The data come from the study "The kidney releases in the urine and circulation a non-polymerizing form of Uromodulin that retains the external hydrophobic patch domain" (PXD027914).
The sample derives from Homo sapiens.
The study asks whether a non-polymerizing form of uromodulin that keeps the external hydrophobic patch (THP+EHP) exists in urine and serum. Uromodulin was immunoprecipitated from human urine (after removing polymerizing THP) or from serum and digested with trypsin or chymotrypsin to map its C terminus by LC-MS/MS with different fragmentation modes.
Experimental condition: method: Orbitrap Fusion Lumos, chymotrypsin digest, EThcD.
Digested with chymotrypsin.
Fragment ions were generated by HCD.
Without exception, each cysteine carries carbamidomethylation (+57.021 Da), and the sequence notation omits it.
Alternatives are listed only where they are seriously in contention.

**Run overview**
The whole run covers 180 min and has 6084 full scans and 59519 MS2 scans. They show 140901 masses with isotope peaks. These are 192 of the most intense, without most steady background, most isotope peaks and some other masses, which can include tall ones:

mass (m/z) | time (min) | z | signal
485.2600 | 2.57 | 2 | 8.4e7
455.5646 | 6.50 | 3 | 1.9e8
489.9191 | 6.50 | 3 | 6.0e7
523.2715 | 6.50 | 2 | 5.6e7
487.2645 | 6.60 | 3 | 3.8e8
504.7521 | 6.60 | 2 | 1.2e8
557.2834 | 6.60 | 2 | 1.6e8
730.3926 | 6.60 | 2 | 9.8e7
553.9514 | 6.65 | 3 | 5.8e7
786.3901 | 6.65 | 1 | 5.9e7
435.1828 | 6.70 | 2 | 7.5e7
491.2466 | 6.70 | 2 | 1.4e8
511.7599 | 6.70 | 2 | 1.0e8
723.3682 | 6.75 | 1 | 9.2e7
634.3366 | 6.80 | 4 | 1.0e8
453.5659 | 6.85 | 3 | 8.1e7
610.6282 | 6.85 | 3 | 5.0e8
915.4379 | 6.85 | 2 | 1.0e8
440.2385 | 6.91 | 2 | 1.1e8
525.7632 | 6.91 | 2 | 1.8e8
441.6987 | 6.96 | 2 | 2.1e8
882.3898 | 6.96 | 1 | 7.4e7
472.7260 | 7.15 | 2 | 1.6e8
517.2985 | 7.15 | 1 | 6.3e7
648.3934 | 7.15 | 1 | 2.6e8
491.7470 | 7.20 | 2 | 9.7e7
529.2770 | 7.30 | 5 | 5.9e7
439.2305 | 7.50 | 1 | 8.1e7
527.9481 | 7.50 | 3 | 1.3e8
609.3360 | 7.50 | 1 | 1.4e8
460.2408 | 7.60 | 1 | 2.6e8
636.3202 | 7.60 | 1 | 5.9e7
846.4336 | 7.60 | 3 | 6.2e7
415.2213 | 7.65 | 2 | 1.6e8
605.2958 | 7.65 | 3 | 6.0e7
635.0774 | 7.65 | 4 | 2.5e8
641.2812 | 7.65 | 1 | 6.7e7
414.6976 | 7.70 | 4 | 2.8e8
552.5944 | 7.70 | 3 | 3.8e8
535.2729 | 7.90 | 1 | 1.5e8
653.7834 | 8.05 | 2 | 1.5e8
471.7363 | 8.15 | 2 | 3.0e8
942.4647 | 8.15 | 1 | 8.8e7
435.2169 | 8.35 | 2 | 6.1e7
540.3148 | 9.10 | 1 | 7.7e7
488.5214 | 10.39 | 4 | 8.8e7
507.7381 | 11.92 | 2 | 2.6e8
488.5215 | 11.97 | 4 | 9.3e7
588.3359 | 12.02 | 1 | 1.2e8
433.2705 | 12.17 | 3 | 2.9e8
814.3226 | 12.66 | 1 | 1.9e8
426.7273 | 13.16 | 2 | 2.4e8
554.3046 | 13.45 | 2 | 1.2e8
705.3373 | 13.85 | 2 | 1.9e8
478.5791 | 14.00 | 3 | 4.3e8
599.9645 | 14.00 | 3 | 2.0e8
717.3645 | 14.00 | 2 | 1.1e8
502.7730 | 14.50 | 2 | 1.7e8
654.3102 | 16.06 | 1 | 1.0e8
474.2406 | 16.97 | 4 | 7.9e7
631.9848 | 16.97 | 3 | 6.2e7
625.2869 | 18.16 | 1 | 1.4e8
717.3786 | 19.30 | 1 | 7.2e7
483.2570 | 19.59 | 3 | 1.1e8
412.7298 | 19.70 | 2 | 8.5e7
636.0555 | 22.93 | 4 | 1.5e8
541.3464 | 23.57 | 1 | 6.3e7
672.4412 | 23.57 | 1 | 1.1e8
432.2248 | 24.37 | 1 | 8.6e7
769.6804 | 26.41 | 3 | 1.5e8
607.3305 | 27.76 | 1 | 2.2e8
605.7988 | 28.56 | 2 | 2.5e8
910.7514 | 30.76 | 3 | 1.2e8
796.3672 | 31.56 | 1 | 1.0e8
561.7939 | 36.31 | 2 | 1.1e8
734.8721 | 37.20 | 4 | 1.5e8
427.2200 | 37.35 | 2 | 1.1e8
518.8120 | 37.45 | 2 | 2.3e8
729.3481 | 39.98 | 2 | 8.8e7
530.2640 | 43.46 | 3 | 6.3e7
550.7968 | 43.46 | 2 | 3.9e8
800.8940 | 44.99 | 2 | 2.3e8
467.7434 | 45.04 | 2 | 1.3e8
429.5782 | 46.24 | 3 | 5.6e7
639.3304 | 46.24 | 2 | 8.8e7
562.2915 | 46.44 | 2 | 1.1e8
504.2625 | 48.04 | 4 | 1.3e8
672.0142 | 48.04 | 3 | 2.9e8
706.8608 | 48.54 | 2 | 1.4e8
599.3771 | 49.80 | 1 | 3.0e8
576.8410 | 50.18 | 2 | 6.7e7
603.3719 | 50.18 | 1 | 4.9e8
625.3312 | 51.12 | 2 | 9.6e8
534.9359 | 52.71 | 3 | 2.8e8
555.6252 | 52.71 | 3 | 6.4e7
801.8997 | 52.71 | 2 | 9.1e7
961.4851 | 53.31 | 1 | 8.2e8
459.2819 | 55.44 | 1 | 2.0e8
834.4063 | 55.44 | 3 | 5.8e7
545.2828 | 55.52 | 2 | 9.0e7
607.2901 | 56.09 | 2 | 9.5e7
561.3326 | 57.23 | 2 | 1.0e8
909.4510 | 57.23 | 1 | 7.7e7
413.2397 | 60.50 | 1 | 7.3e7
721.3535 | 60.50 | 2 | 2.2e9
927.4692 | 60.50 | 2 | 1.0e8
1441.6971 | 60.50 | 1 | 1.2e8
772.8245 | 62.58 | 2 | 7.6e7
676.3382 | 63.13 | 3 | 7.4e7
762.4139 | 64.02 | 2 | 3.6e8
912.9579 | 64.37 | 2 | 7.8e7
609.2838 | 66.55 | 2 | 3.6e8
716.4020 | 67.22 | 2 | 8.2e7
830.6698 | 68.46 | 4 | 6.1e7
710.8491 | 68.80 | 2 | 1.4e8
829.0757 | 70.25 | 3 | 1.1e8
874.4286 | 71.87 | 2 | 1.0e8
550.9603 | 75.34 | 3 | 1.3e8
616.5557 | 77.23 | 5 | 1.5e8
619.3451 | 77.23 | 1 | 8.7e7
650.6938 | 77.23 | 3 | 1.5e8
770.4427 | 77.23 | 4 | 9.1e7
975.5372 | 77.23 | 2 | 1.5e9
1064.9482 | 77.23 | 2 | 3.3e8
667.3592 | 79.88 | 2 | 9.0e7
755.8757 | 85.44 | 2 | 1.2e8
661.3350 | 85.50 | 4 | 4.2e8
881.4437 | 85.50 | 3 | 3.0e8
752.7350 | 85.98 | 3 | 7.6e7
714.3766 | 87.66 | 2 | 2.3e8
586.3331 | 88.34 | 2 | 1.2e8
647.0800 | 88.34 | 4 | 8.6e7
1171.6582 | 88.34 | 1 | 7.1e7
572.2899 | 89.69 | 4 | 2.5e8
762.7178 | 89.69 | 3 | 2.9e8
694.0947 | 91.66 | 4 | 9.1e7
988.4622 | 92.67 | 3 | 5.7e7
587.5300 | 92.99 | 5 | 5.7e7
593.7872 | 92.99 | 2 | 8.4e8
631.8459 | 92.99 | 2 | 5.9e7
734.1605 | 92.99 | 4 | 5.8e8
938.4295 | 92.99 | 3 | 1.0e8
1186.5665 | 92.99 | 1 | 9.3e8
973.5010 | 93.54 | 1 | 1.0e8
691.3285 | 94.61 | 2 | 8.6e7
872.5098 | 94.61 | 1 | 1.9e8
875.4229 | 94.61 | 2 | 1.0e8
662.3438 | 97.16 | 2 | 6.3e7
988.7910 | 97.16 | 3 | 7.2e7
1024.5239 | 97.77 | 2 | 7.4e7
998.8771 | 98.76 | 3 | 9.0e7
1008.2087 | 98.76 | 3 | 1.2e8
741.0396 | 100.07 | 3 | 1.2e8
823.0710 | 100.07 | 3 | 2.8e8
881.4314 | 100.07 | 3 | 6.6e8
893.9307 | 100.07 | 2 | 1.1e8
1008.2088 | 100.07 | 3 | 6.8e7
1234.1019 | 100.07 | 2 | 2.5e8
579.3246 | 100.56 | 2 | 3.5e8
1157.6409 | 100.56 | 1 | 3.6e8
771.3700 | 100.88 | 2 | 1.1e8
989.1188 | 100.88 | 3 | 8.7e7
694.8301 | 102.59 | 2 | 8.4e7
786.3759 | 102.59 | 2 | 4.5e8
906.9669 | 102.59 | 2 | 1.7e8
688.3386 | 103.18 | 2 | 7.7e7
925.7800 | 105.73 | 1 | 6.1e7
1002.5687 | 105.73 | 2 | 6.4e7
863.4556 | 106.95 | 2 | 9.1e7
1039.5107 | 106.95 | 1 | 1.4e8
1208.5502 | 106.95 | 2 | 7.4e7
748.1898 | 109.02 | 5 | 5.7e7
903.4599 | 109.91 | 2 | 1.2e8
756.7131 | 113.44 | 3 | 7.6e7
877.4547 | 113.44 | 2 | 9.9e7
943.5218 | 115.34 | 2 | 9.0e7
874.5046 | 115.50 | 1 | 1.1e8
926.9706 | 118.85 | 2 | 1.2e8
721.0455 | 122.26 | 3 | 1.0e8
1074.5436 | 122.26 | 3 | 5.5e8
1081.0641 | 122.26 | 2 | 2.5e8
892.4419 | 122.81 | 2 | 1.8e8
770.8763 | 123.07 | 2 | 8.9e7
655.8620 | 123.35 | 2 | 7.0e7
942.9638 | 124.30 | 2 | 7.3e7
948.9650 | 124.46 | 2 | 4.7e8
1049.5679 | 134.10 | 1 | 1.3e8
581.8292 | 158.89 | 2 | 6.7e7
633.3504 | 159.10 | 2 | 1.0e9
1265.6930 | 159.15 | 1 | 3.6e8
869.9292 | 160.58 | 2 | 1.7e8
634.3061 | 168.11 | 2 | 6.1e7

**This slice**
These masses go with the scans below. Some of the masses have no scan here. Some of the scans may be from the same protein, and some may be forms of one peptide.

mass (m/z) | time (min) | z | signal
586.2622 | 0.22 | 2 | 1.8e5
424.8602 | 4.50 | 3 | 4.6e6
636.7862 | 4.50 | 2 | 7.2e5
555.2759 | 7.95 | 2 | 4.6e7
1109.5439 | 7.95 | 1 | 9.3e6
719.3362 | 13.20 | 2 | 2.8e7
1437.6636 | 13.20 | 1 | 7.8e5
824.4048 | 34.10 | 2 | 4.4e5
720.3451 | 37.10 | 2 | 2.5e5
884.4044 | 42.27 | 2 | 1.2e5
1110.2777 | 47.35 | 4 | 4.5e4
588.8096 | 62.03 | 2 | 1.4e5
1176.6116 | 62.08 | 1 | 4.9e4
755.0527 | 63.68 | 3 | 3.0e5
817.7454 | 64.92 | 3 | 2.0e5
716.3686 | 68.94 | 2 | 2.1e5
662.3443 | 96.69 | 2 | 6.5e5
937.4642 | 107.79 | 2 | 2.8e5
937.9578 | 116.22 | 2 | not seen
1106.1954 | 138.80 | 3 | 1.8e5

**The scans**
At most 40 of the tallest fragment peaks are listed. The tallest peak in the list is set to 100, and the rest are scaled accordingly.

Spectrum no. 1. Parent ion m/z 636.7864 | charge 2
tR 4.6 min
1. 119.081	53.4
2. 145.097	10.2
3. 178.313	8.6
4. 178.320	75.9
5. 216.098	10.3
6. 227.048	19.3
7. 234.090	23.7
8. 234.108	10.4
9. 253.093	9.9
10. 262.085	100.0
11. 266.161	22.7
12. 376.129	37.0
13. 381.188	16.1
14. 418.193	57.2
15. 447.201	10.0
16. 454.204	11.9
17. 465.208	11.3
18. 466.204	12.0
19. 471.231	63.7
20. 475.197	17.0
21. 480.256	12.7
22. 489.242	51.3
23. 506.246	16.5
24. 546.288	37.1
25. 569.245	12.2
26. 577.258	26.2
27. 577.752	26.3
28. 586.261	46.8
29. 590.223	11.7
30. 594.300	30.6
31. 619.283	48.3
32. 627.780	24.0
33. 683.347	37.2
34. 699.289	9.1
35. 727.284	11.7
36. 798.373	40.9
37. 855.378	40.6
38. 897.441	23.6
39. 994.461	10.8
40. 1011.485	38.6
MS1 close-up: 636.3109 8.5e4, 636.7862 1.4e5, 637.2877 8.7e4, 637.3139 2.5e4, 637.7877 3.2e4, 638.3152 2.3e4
Top hit: TCNVDHKPSNT (0.99)
Annotation: 216.098: y2-H2O, 234.090: a2, 234.108: y2, 253.093: DH internal, 262.085: b2, 266.161: HK internal, 376.129: b3, 381.188: DHK internal, 418.193: y4, 447.201: a4, 466.204: NVDH internal, 475.197: b4, 480.256: VDHK internal, 506.246: y9++, 546.288: y5, 577.258: b10++, 577.752: y10-NH3++, 586.261: y10++, 590.223: b5, 627.780: parent-H2O++, 683.347: y6, 699.289: a6, 727.284: b6, 798.373: y7, 855.378: b7, 897.441: y8, 994.461: y9-NH3, 1011.485: y9

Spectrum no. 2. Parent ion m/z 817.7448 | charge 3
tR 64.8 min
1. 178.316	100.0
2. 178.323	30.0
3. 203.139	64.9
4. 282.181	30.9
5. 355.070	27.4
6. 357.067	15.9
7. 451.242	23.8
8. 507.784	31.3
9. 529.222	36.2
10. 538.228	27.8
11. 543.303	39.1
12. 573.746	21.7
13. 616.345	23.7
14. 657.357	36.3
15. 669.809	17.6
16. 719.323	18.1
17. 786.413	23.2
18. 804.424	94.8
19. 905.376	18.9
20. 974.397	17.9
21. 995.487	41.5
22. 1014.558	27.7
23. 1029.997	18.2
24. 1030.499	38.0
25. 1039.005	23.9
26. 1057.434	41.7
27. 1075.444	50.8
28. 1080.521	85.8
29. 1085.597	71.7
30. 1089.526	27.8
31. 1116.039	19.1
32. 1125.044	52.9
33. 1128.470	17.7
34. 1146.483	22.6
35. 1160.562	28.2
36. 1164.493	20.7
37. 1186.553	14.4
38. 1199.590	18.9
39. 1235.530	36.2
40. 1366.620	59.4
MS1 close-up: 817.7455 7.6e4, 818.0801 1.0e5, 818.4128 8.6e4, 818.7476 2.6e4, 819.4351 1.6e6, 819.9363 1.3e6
Top hit: STKGPSVFPLAPCSRSTSESTAAL (0.90)
Annotation: 203.139: y2, 282.181: PLA internal, 451.242: b9++, 507.784: b10++, 543.303: b11++, 657.357: b7, 786.413: b8-H2O, 804.424: b8, 995.487: b19++, 1014.558: b10, 1029.997: b20-H2O++, 1030.499: b20-NH3++, 1039.005: b20++, 1080.521: b21-H2O++, 1085.597: b11, 1089.526: b21++, 1116.039: b22-H2O++, 1125.044: b22++, 1160.562: b23++, 1366.620: y13

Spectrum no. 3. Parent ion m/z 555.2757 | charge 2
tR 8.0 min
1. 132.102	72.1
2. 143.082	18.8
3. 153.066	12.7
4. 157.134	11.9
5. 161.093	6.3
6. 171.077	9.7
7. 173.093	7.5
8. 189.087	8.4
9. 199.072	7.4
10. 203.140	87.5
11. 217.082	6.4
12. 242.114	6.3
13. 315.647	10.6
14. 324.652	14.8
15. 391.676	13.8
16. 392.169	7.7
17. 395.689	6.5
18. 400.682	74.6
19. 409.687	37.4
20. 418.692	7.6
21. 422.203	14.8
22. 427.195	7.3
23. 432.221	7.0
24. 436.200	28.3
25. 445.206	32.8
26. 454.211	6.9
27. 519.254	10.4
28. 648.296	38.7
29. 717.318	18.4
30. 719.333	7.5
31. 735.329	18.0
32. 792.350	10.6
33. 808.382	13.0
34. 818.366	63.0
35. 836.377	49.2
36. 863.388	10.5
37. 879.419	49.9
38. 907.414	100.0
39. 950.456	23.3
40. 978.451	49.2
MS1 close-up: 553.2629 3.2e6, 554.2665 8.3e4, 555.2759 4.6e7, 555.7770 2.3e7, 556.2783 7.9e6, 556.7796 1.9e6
Compared with scan 2, this peptide measures about 1341.68 Da lighter. Recurring here: scan 2's y2. Shifted by that mass, divided by the ion's charge: that scan's b19++ to 324.652 (b6++ here), b21++ to 418.692 (b8++ here), b22++ to 454.211 (b9++ here).
Top hit: SRSTSESTAAL (0.99)
Annotation: 132.102: y1, 143.082: AA internal, 161.093: ST-CO internal, 171.077: ST-H2O internal, 173.093: TA internal, 189.087: ST internal, 199.072: SE-H2O internal, 203.140: y2, 217.082: SE internal, 315.647: b6-H2O++, 324.652: b6++, 409.687: b8-H2O++, 418.692: b8++, 432.221: b4, 445.206: b9-H2O++, 454.211: b9++, 519.254: b5, 648.296: b6, 717.318: b7-H2O, 735.329: b7, 808.382: a8, 818.366: b8-H2O, 836.377: b8, 879.419: a9, 907.414: b9, 950.456: a10, 978.451: b10

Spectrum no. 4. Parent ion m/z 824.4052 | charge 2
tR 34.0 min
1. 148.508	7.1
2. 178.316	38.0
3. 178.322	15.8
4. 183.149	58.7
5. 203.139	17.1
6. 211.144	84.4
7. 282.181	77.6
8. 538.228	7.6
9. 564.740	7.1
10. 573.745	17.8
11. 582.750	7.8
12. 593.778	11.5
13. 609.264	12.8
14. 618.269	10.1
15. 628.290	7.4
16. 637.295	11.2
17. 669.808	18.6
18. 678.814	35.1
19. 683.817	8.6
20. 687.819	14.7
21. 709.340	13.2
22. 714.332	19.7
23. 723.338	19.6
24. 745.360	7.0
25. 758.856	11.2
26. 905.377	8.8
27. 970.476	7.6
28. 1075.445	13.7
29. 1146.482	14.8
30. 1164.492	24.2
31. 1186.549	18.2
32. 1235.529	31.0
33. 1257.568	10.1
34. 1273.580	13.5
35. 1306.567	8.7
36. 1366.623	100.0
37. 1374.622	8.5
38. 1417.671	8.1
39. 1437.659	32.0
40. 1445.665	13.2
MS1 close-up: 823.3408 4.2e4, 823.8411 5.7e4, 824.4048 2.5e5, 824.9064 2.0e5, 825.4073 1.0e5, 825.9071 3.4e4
Against scan 3, this peptide measures about 538.26 Da heavier. The peaks in common include that scan's y2. Shifted by that mass, divided by the ion's charge: that scan's b4 to 970.476 (b9 here), b6 to 1186.549 (b11 here), b6++ to 593.778 (b11++ here), b7 to 1273.580 (b12 here), b8 to 1374.622 (b13 here).
Top hit: PLAPCSRSTSESTAAL (0.99)
Annotation: 183.149: a2, 203.139: y2, 211.144: b2, 282.181: b3, 593.778: b11++, 628.290: b12-H2O++, 637.295: b12++, 678.814: b13-H2O++, 683.817: y13++, 687.819: b13++, 714.332: b14-H2O++, 723.338: b14++, 758.856: b15++, 970.476: b9, 1186.549: b11, 1273.580: b12, 1366.623: y13, 1374.622: b13, 1417.671: a14, 1437.659: y14, 1445.665: b14

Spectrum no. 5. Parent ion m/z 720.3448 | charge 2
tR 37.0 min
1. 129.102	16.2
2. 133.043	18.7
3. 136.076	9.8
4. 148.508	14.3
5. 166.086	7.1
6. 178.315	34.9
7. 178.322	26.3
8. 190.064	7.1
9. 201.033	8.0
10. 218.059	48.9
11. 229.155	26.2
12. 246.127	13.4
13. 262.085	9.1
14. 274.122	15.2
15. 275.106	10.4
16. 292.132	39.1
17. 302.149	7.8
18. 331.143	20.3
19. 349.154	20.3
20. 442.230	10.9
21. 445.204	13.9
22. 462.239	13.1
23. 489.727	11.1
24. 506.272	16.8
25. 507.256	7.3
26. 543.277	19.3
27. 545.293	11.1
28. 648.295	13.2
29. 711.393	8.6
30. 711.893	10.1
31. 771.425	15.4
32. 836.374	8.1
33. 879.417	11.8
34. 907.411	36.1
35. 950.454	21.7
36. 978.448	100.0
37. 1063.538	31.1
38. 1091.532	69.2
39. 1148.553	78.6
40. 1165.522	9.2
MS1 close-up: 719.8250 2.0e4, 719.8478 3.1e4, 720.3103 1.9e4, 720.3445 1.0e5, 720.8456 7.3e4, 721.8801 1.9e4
Compared with scan 3, this peptide measures about 330.14 Da heavier. Recurring here: that scan's b6, b8, b9 and b10. Shifted by that mass, divided by the ion's charge: scan 3's b6++ to 489.727 (b10++ here), y1 to 462.239 (y4 here).
Top hit: SRSTSESTAALGCL (0.90)
Annotation: 133.043: immonium C(cam), 190.064: GC-CO internal, 218.059: GC internal, 274.122: y2-H2O, 292.132: y2, 331.143: y3-H2O, 349.154: y3, 445.204: b9-H2O++, 462.239: y4, 489.727: b10++, 648.295: b6, 836.374: b8, 879.417: a9, 907.411: b9, 950.454: a10, 978.448: b10, 1063.538: a11, 1091.532: b11, 1148.553: b12

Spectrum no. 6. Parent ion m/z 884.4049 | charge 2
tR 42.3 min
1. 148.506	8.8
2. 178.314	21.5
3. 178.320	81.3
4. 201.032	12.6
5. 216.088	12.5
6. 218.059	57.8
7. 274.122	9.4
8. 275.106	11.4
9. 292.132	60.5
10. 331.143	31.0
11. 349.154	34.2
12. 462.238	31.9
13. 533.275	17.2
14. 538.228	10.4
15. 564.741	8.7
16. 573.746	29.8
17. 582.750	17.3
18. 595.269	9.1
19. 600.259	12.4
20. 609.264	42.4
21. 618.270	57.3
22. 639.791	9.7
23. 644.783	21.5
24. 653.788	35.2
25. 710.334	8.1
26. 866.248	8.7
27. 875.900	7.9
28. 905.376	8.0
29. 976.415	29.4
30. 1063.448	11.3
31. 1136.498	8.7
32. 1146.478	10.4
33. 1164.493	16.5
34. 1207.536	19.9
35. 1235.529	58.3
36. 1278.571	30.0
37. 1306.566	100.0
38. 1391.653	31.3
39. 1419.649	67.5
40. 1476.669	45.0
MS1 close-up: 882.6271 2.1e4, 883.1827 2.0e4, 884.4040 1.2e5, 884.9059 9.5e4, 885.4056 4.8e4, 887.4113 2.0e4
Compared with scan 5, this peptide measures about 328.12 Da heavier. Shared peaks include scan 5's y2, y3 and y4. Moved by the same mass, divided by the ion's charge: that scan's b6 to 976.415 (b9 here), b8 to 1164.493 (b11 here), b9 to 1235.529 (b12 here), b10 to 1306.566 (b13 here), b10++ to 653.788 (b13++ here).
Top hit: APCSRSTSESTAALGCL (0.90)
Annotation: 218.059: GC internal, 274.122: y2-H2O, 292.132: y2, 331.143: y3-H2O, 349.154: y3, 462.238: y4, 533.275: y5, 573.746: b11-H2O++, 582.750: b11++, 609.264: b12-H2O++, 618.270: b12++, 644.783: b13-H2O++, 653.788: b13++, 710.334: b14++, 976.415: b9, 1063.448: b10, 1136.498: a11, 1146.478: b11-H2O, 1164.493: b11, 1207.536: a12, 1235.529: b12, 1278.571: a13, 1306.566: b13, 1391.653: a14, 1419.649: b14, 1476.669: b15

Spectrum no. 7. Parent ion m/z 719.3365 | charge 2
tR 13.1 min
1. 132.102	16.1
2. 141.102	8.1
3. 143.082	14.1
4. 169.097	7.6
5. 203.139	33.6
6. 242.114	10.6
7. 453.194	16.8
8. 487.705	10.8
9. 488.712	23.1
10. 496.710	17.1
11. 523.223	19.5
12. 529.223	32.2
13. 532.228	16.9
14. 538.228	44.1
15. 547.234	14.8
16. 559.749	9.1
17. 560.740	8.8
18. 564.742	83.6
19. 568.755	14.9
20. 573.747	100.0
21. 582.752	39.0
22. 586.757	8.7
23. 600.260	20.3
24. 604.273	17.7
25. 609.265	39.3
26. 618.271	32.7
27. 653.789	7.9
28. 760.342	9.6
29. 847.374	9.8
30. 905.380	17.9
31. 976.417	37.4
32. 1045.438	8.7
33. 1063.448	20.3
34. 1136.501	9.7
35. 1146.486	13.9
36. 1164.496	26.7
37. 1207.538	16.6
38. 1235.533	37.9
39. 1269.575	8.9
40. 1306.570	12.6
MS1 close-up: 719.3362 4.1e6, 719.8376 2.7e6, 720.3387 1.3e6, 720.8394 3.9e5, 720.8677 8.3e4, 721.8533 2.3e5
Compared with scan 4, this peptide measures about 210.14 Da lighter. The peaks in common include scan 4's y2. Shifted by that mass, divided by the ion's charge: scan 4's b9 to 760.342 (b7 here), b11 to 976.417 (b9 here), b11++ to 488.712 (b9++ here), b12 to 1063.448 (b10 here), b12++ to 532.228 (b10++ here).
Top hit: APCSRSTSESTAAL (0.99)
Annotation: 132.102: y1, 141.102: a2, 143.082: AA internal, 169.097: b2, 203.139: y2, 488.712: b9++, 523.223: b10-H2O++, 532.228: b10++, 573.747: b11-H2O++, 582.752: b11++, 609.265: b12-H2O++, 618.271: b12++, 653.789: b13++, 760.342: b7, 847.374: b8, 976.417: b9, 1045.438: b10-H2O, 1063.448: b10, 1136.501: a11, 1146.486: b11-H2O, 1164.496: b11, 1207.538: a12, 1235.533: b12, 1269.575: y12, 1306.570: b13

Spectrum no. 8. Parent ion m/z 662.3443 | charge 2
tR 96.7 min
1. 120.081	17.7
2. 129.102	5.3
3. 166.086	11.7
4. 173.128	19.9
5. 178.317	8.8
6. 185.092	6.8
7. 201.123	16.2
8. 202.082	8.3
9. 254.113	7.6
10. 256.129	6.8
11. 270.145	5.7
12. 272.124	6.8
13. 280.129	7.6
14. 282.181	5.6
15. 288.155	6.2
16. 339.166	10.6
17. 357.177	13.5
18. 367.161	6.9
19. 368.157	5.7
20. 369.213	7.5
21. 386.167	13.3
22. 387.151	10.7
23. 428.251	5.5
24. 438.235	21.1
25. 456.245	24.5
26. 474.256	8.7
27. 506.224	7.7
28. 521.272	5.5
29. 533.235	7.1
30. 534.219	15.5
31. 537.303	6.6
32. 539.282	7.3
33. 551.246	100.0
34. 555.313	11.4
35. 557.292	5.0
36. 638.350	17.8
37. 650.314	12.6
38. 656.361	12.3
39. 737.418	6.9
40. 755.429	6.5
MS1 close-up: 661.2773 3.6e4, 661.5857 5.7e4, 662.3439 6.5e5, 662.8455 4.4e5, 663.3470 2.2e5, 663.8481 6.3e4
Top hit: SLSSVVTVPSSNF (0.99)
Annotation: 120.081: immonium F, 166.086: y1, 173.128: a2, 185.092: PS internal, 201.123: b2, 202.082: SN internal, 254.113: PSS-H2O internal, 270.145: b3-H2O, 272.124: PSS internal, 280.129: y2, 288.155: b3, 357.177: b4-H2O, 367.161: y3, 386.167: PSSN internal, 456.245: b5-H2O, 474.256: b5, 533.235: y5-H2O, 534.219: y5-NH3, 551.246: y5, 555.313: b6-H2O, 650.314: y6, 656.361: b7-H2O, 755.429: b8-H2O

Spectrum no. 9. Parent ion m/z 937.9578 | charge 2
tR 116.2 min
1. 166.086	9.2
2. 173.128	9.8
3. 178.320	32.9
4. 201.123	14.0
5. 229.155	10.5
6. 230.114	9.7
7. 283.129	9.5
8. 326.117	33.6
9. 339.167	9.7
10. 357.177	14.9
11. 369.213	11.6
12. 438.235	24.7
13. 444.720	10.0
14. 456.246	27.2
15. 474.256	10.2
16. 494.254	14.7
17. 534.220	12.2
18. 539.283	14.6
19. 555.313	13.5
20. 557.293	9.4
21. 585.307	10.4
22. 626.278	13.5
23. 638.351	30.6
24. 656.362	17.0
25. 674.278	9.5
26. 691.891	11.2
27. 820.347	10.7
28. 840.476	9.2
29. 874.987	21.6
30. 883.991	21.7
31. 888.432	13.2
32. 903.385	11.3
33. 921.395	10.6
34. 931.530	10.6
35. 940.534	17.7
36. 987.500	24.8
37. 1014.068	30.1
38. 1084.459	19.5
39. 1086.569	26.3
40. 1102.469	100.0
Top hit: SLSSVVTVPSSN(deam)FGTQTY (0.35); or SLSSVVTVPSSNFGTQ(deam)TY (0.20)
Annotation, assuming the first: 173.128: a2, 201.123: b2, 283.129: y2, 357.177: b4-H2O, 456.246: b5-H2O, 474.256: b5, 534.220: PSSN(deam)F internal, 555.313: b6-H2O, 656.362: b7-H2O, 1084.459: y10-H2O, 1102.469: y10

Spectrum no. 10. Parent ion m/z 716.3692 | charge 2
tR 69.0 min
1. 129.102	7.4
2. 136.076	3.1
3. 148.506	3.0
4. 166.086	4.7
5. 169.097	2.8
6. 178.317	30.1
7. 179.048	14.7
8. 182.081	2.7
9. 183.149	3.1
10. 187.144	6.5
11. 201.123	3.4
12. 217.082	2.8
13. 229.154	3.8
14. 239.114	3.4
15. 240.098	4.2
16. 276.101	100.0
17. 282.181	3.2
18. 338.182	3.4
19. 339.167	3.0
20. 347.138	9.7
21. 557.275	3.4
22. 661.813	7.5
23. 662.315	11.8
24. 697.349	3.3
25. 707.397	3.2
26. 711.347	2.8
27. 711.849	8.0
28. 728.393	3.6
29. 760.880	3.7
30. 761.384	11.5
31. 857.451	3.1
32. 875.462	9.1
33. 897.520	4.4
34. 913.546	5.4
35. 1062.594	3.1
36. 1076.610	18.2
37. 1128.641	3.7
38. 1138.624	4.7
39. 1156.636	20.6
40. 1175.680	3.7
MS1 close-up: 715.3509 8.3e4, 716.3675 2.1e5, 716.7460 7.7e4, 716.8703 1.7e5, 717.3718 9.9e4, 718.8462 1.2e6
Top hit: ASTKGPSVFPLAPC (0.90)
Annotation: 169.097: AP internal, 179.048: y1, 276.101: y2, 282.181: PLA internal, 347.138: y3, 557.275: y5, 728.393: b8, 857.451: b9-H2O, 875.462: b9, 1128.641: a12, 1138.624: b12-H2O, 1156.636: b12

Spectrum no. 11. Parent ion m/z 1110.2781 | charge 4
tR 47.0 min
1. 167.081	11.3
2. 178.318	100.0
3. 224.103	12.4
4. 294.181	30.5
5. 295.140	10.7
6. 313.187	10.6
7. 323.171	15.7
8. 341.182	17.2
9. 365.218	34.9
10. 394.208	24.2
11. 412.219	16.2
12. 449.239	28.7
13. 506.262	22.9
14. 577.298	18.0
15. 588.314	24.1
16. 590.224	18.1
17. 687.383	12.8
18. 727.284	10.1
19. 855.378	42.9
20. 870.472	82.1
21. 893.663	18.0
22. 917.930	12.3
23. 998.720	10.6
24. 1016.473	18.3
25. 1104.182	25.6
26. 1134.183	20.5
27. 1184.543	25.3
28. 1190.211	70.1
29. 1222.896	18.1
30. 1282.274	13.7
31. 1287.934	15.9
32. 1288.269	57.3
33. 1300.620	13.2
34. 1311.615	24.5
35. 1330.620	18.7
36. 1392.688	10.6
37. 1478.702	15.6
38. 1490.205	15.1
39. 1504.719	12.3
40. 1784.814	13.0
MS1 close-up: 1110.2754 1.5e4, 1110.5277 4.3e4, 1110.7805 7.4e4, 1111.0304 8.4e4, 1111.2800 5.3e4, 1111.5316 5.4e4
Against scan 1, this peptide measures about 3165.53 Da heavier. Shared peaks include that scan's b5, b6 and b7.
Top hit: TCNVDHKPSNTKVDKTVERKCCVECPPCPAPPVAGPSVF (0.60)
Annotation: 294.181: PPV internal, 313.187: KPS internal, 341.182: GPSV internal, 365.218: APPV internal, 449.239: y4, 506.262: y5, 577.298: y6, 590.224: b5, 727.284: b6, 855.378: b7, 870.472: y9, 1134.183: b28+++, 1184.543: y21-NH3++, 1190.211: b30+++, 1287.934: b33+++, 1288.269: b33+++ M+1, 1311.615: b34+++, 1330.620: b35+++, 1392.688: y14, 1784.814: b30++

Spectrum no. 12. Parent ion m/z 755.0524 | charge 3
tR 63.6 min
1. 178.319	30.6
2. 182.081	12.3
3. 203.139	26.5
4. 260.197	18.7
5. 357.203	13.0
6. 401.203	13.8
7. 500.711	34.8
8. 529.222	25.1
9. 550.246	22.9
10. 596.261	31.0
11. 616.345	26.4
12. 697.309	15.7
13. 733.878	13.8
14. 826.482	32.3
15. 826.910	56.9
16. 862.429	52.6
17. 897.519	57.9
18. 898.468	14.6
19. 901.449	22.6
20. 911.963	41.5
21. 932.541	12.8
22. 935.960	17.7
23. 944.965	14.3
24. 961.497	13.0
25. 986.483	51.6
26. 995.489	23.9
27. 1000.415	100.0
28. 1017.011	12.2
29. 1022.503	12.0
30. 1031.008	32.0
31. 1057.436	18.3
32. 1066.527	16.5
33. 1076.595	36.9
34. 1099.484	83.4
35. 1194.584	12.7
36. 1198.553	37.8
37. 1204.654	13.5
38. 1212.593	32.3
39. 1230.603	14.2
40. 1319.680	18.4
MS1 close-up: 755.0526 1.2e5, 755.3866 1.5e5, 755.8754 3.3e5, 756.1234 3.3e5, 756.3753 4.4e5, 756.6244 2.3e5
Compared with scan 2, this peptide measures about 188.08 Da lighter. Recurring here: scan 2's y2. Shifted by that mass, divided by the ion's charge: that scan's b8 to 616.345 (b6 here), b9++ to 357.203 (b7++ here), b10 to 826.482 (b8 here), b11 to 897.519 (b9 here), b19++ to 901.449 (b17++ here).
Top hit: KGPSVFPLAPCSRSTSESTAAL (0.90)
Annotation: 203.139: y2, 357.203: b7++, 616.345: b6, 733.878: b14-H2O++, 826.482: b8, 897.519: b9, 901.449: b17++, 935.960: b18-H2O++, 944.965: b18++, 986.483: b19-H2O++, 995.489: b19++, 1022.503: y10, 1031.008: b20++, 1066.527: b21++

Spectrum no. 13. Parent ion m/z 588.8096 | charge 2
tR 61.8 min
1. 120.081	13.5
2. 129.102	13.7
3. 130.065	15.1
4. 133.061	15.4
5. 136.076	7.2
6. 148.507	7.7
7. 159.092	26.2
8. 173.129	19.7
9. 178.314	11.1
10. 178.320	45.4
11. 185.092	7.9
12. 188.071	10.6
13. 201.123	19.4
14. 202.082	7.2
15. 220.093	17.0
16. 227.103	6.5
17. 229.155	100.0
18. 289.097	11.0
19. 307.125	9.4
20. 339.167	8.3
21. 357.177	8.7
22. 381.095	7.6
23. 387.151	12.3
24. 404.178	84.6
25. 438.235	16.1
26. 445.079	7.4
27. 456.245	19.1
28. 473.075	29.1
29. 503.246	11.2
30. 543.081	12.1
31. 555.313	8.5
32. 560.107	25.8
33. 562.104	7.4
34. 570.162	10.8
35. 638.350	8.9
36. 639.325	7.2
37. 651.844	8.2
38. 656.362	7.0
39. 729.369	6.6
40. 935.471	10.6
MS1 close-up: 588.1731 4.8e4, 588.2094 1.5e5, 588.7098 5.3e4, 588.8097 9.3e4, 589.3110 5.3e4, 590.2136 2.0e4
Relative to scan 8, this peptide measures about 147.07 Da lighter. Recurring here: scan 8's b2. Moved by the same mass: that scan's y2 to 133.061 (y1 here), y3 to 220.093 (y2 here), y5 to 404.178 (y4 here), y6 to 503.246 (y5 here).
Top hit: SLSSVVTVPSSN (0.99)
Annotation: 133.061: y1, 173.129: a2, 201.123: b2, 202.082: y2-H2O, 220.093: y2, 307.125: y3, 357.177: b4-H2O, 387.151: y4-NH3, 404.178: y4, 456.245: b5-H2O, 503.246: y5, 555.313: b6-H2O, 656.362: b7-H2O

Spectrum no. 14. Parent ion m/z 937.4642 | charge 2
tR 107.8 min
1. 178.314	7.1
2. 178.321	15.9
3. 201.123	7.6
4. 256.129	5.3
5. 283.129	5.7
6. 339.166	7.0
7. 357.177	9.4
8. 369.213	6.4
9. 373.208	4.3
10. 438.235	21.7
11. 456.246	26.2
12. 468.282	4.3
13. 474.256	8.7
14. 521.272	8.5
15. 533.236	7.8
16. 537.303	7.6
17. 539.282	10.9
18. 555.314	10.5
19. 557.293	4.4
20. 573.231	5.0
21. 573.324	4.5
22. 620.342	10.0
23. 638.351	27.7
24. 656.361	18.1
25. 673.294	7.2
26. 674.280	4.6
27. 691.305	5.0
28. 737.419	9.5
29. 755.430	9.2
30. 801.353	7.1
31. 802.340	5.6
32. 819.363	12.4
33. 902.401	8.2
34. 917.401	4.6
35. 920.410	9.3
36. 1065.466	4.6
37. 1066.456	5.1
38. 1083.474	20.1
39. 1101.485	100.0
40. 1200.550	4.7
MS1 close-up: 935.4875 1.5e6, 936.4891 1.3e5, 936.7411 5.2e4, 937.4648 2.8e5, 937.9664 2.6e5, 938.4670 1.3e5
Relative to scan 8, this peptide measures about 550.24 Da heavier. The peaks in common include that scan's b2 and b5. Shifted by that mass: that scan's y3 to 917.401 (y8 here), y5 to 1101.485 (y10 here), y6 to 1200.550 (y11 here).
Top hit: SLSSVVTVPSSNFGTQTY (0.90)
Annotation: 201.123: b2, 283.129: y2, 357.177: b4-H2O, 373.208: SSVV internal, 456.246: b5-H2O, 474.256: b5, 533.236: PSSNF internal, 555.314: b6-H2O, 573.324: b6, 656.361: b7-H2O, 755.430: b8-H2O, 917.401: y8, 1083.474: y10-H2O, 1101.485: y10, 1200.550: y11

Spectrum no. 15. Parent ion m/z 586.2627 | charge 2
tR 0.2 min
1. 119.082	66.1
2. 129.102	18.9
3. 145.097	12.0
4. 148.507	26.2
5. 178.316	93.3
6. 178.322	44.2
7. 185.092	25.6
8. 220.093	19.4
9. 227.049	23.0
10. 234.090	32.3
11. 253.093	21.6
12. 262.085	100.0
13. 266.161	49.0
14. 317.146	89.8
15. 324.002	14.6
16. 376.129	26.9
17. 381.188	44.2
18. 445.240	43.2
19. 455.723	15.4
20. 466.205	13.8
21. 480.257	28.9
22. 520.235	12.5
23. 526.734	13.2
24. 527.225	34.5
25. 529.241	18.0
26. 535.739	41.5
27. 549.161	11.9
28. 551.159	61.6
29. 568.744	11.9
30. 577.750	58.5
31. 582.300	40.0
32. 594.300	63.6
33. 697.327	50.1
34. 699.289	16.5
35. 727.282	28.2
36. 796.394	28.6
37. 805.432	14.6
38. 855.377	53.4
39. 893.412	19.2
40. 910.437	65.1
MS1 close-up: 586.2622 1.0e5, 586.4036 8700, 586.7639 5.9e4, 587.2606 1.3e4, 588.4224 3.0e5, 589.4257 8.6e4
Relative to scan 1, the neutral mass is about 101.05 Da lighter. Recurring here: scan 1's b2, b3, b6 and b7. Moved by the same mass: that scan's y4 to 317.146 (y3 here), y5 to 445.240 (y4 here), y6 to 582.300 (y5 here), y7 to 697.327 (y6 here), y8 to 796.394 (y7 here).
Top hit: TCNVDHKPSN (0.99)
Annotation: 185.092: PS internal, 220.093: y2, 234.090: a2, 253.093: DH internal, 262.085: b2, 266.161: HK internal, 317.146: y3, 376.129: b3, 381.188: DHK internal, 445.240: y4, 455.723: y8++, 466.205: NVDH internal, 480.257: VDHK internal, 520.235: b9++, 526.734: y9-H2O++, 527.225: y9-NH3++, 535.739: y9++, 577.750: parent-NH3++, 582.300: y5, 697.327: y6, 699.289: a6, 727.282: b6, 796.394: y7, 855.377: b7, 893.412: y8-NH3, 910.437: y8

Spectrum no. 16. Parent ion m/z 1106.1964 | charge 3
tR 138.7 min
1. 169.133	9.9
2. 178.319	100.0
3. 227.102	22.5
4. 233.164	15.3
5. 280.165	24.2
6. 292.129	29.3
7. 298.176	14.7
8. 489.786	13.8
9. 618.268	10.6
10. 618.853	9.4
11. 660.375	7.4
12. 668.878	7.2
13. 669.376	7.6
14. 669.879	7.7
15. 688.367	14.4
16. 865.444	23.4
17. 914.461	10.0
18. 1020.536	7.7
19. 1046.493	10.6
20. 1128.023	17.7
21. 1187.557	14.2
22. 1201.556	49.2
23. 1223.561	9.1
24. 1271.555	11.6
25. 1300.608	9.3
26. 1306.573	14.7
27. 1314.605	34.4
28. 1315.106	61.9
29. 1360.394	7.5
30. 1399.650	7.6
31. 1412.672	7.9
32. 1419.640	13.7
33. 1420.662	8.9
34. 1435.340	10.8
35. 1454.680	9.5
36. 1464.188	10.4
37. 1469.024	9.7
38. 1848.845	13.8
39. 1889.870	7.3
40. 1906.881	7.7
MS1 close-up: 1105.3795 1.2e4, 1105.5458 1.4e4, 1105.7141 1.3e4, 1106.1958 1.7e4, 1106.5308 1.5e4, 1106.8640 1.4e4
Top hit: APCSRSTSESTAALGCLVKDYFPEPVTVSW at M+1 (0.90)
Annotation: 280.165: PVT-H2O internal, 292.129: y2, 298.176: PVT internal, 618.268: b12++, 688.367: y6, 914.461: y8, 1046.493: b20++, 1128.023: b21++, 1201.556: b22++, 1306.573: b13, 1314.605: b24++, 1315.106: b24++ M+1, 1412.672: b26++, 1419.640: b14, 1454.680: b27-NH3++, 1848.845: b18

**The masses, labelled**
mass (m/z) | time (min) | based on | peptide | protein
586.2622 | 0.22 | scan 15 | TCNVDHKPSN | IGHG2 (or a close relative)
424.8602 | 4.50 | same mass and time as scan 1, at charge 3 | TCNVDHKPSNT | IGHG2 (or a close relative)
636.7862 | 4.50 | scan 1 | TCNVDHKPSNT | IGHG2 (or a close relative)
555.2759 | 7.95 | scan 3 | SRSTSESTAAL | IGHG2 (or a close relative)
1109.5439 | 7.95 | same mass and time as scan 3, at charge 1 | SRSTSESTAAL | IGHG2 (or a close relative)
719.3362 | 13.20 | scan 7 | APCSRSTSESTAAL | IGHG2 (or a close relative)
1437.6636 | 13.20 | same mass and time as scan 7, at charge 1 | APCSRSTSESTAAL | IGHG2 (or a close relative)
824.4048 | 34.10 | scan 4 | PLAPCSRSTSESTAAL | IGHG2 (or a close relative)
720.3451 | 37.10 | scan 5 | SRSTSESTAALGCL | IGHG2 (or a close relative)
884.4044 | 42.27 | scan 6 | APCSRSTSESTAALGCL | IGHG2 (or a close relative)
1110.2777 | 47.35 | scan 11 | TCNVDHKPSNTKVDKTVERKCCVECPPCPAPPVAGPSVF (uncertain) | IGHG2, if the peptide is right
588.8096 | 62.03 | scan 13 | SLSSVVTVPSSN | IGHG2
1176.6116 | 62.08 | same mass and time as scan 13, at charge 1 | SLSSVVTVPSSN | IGHG2
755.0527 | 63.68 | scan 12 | KGPSVFPLAPCSRSTSESTAAL | IGHG2 (or a close relative)
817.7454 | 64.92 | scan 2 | STKGPSVFPLAPCSRSTSESTAAL | IGHG2 (or a close relative)
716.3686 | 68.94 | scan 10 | ASTKGPSVFPLAPC | IGHG2 (or a close relative)
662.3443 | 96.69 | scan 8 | SLSSVVTVPSSNF | IGHG2
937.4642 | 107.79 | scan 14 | SLSSVVTVPSSNFGTQTY | IGHG2
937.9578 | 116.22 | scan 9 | SLSSVVTVPSSN(deam)FGTQTY (only a guess) | IGHG2, if the peptide is right
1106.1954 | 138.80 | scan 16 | APCSRSTSESTAALGCLVKDYFPEPVTVSW at M+1 | IGHG2 (or a close relative)

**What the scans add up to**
- Scans 1, 2, 3, 4, 5, 6, 7, 8, 10, 12, 13, 14, 15 and 16: 14 peptides of Immunoglobulin heavy constant gamma 2 (IGHG2, P01859). These scans cover residues 1-41 and 64-92 of its 395 residues. 11 of the peptides could also come from a close relative. Scans 9 and 11 may belong here too.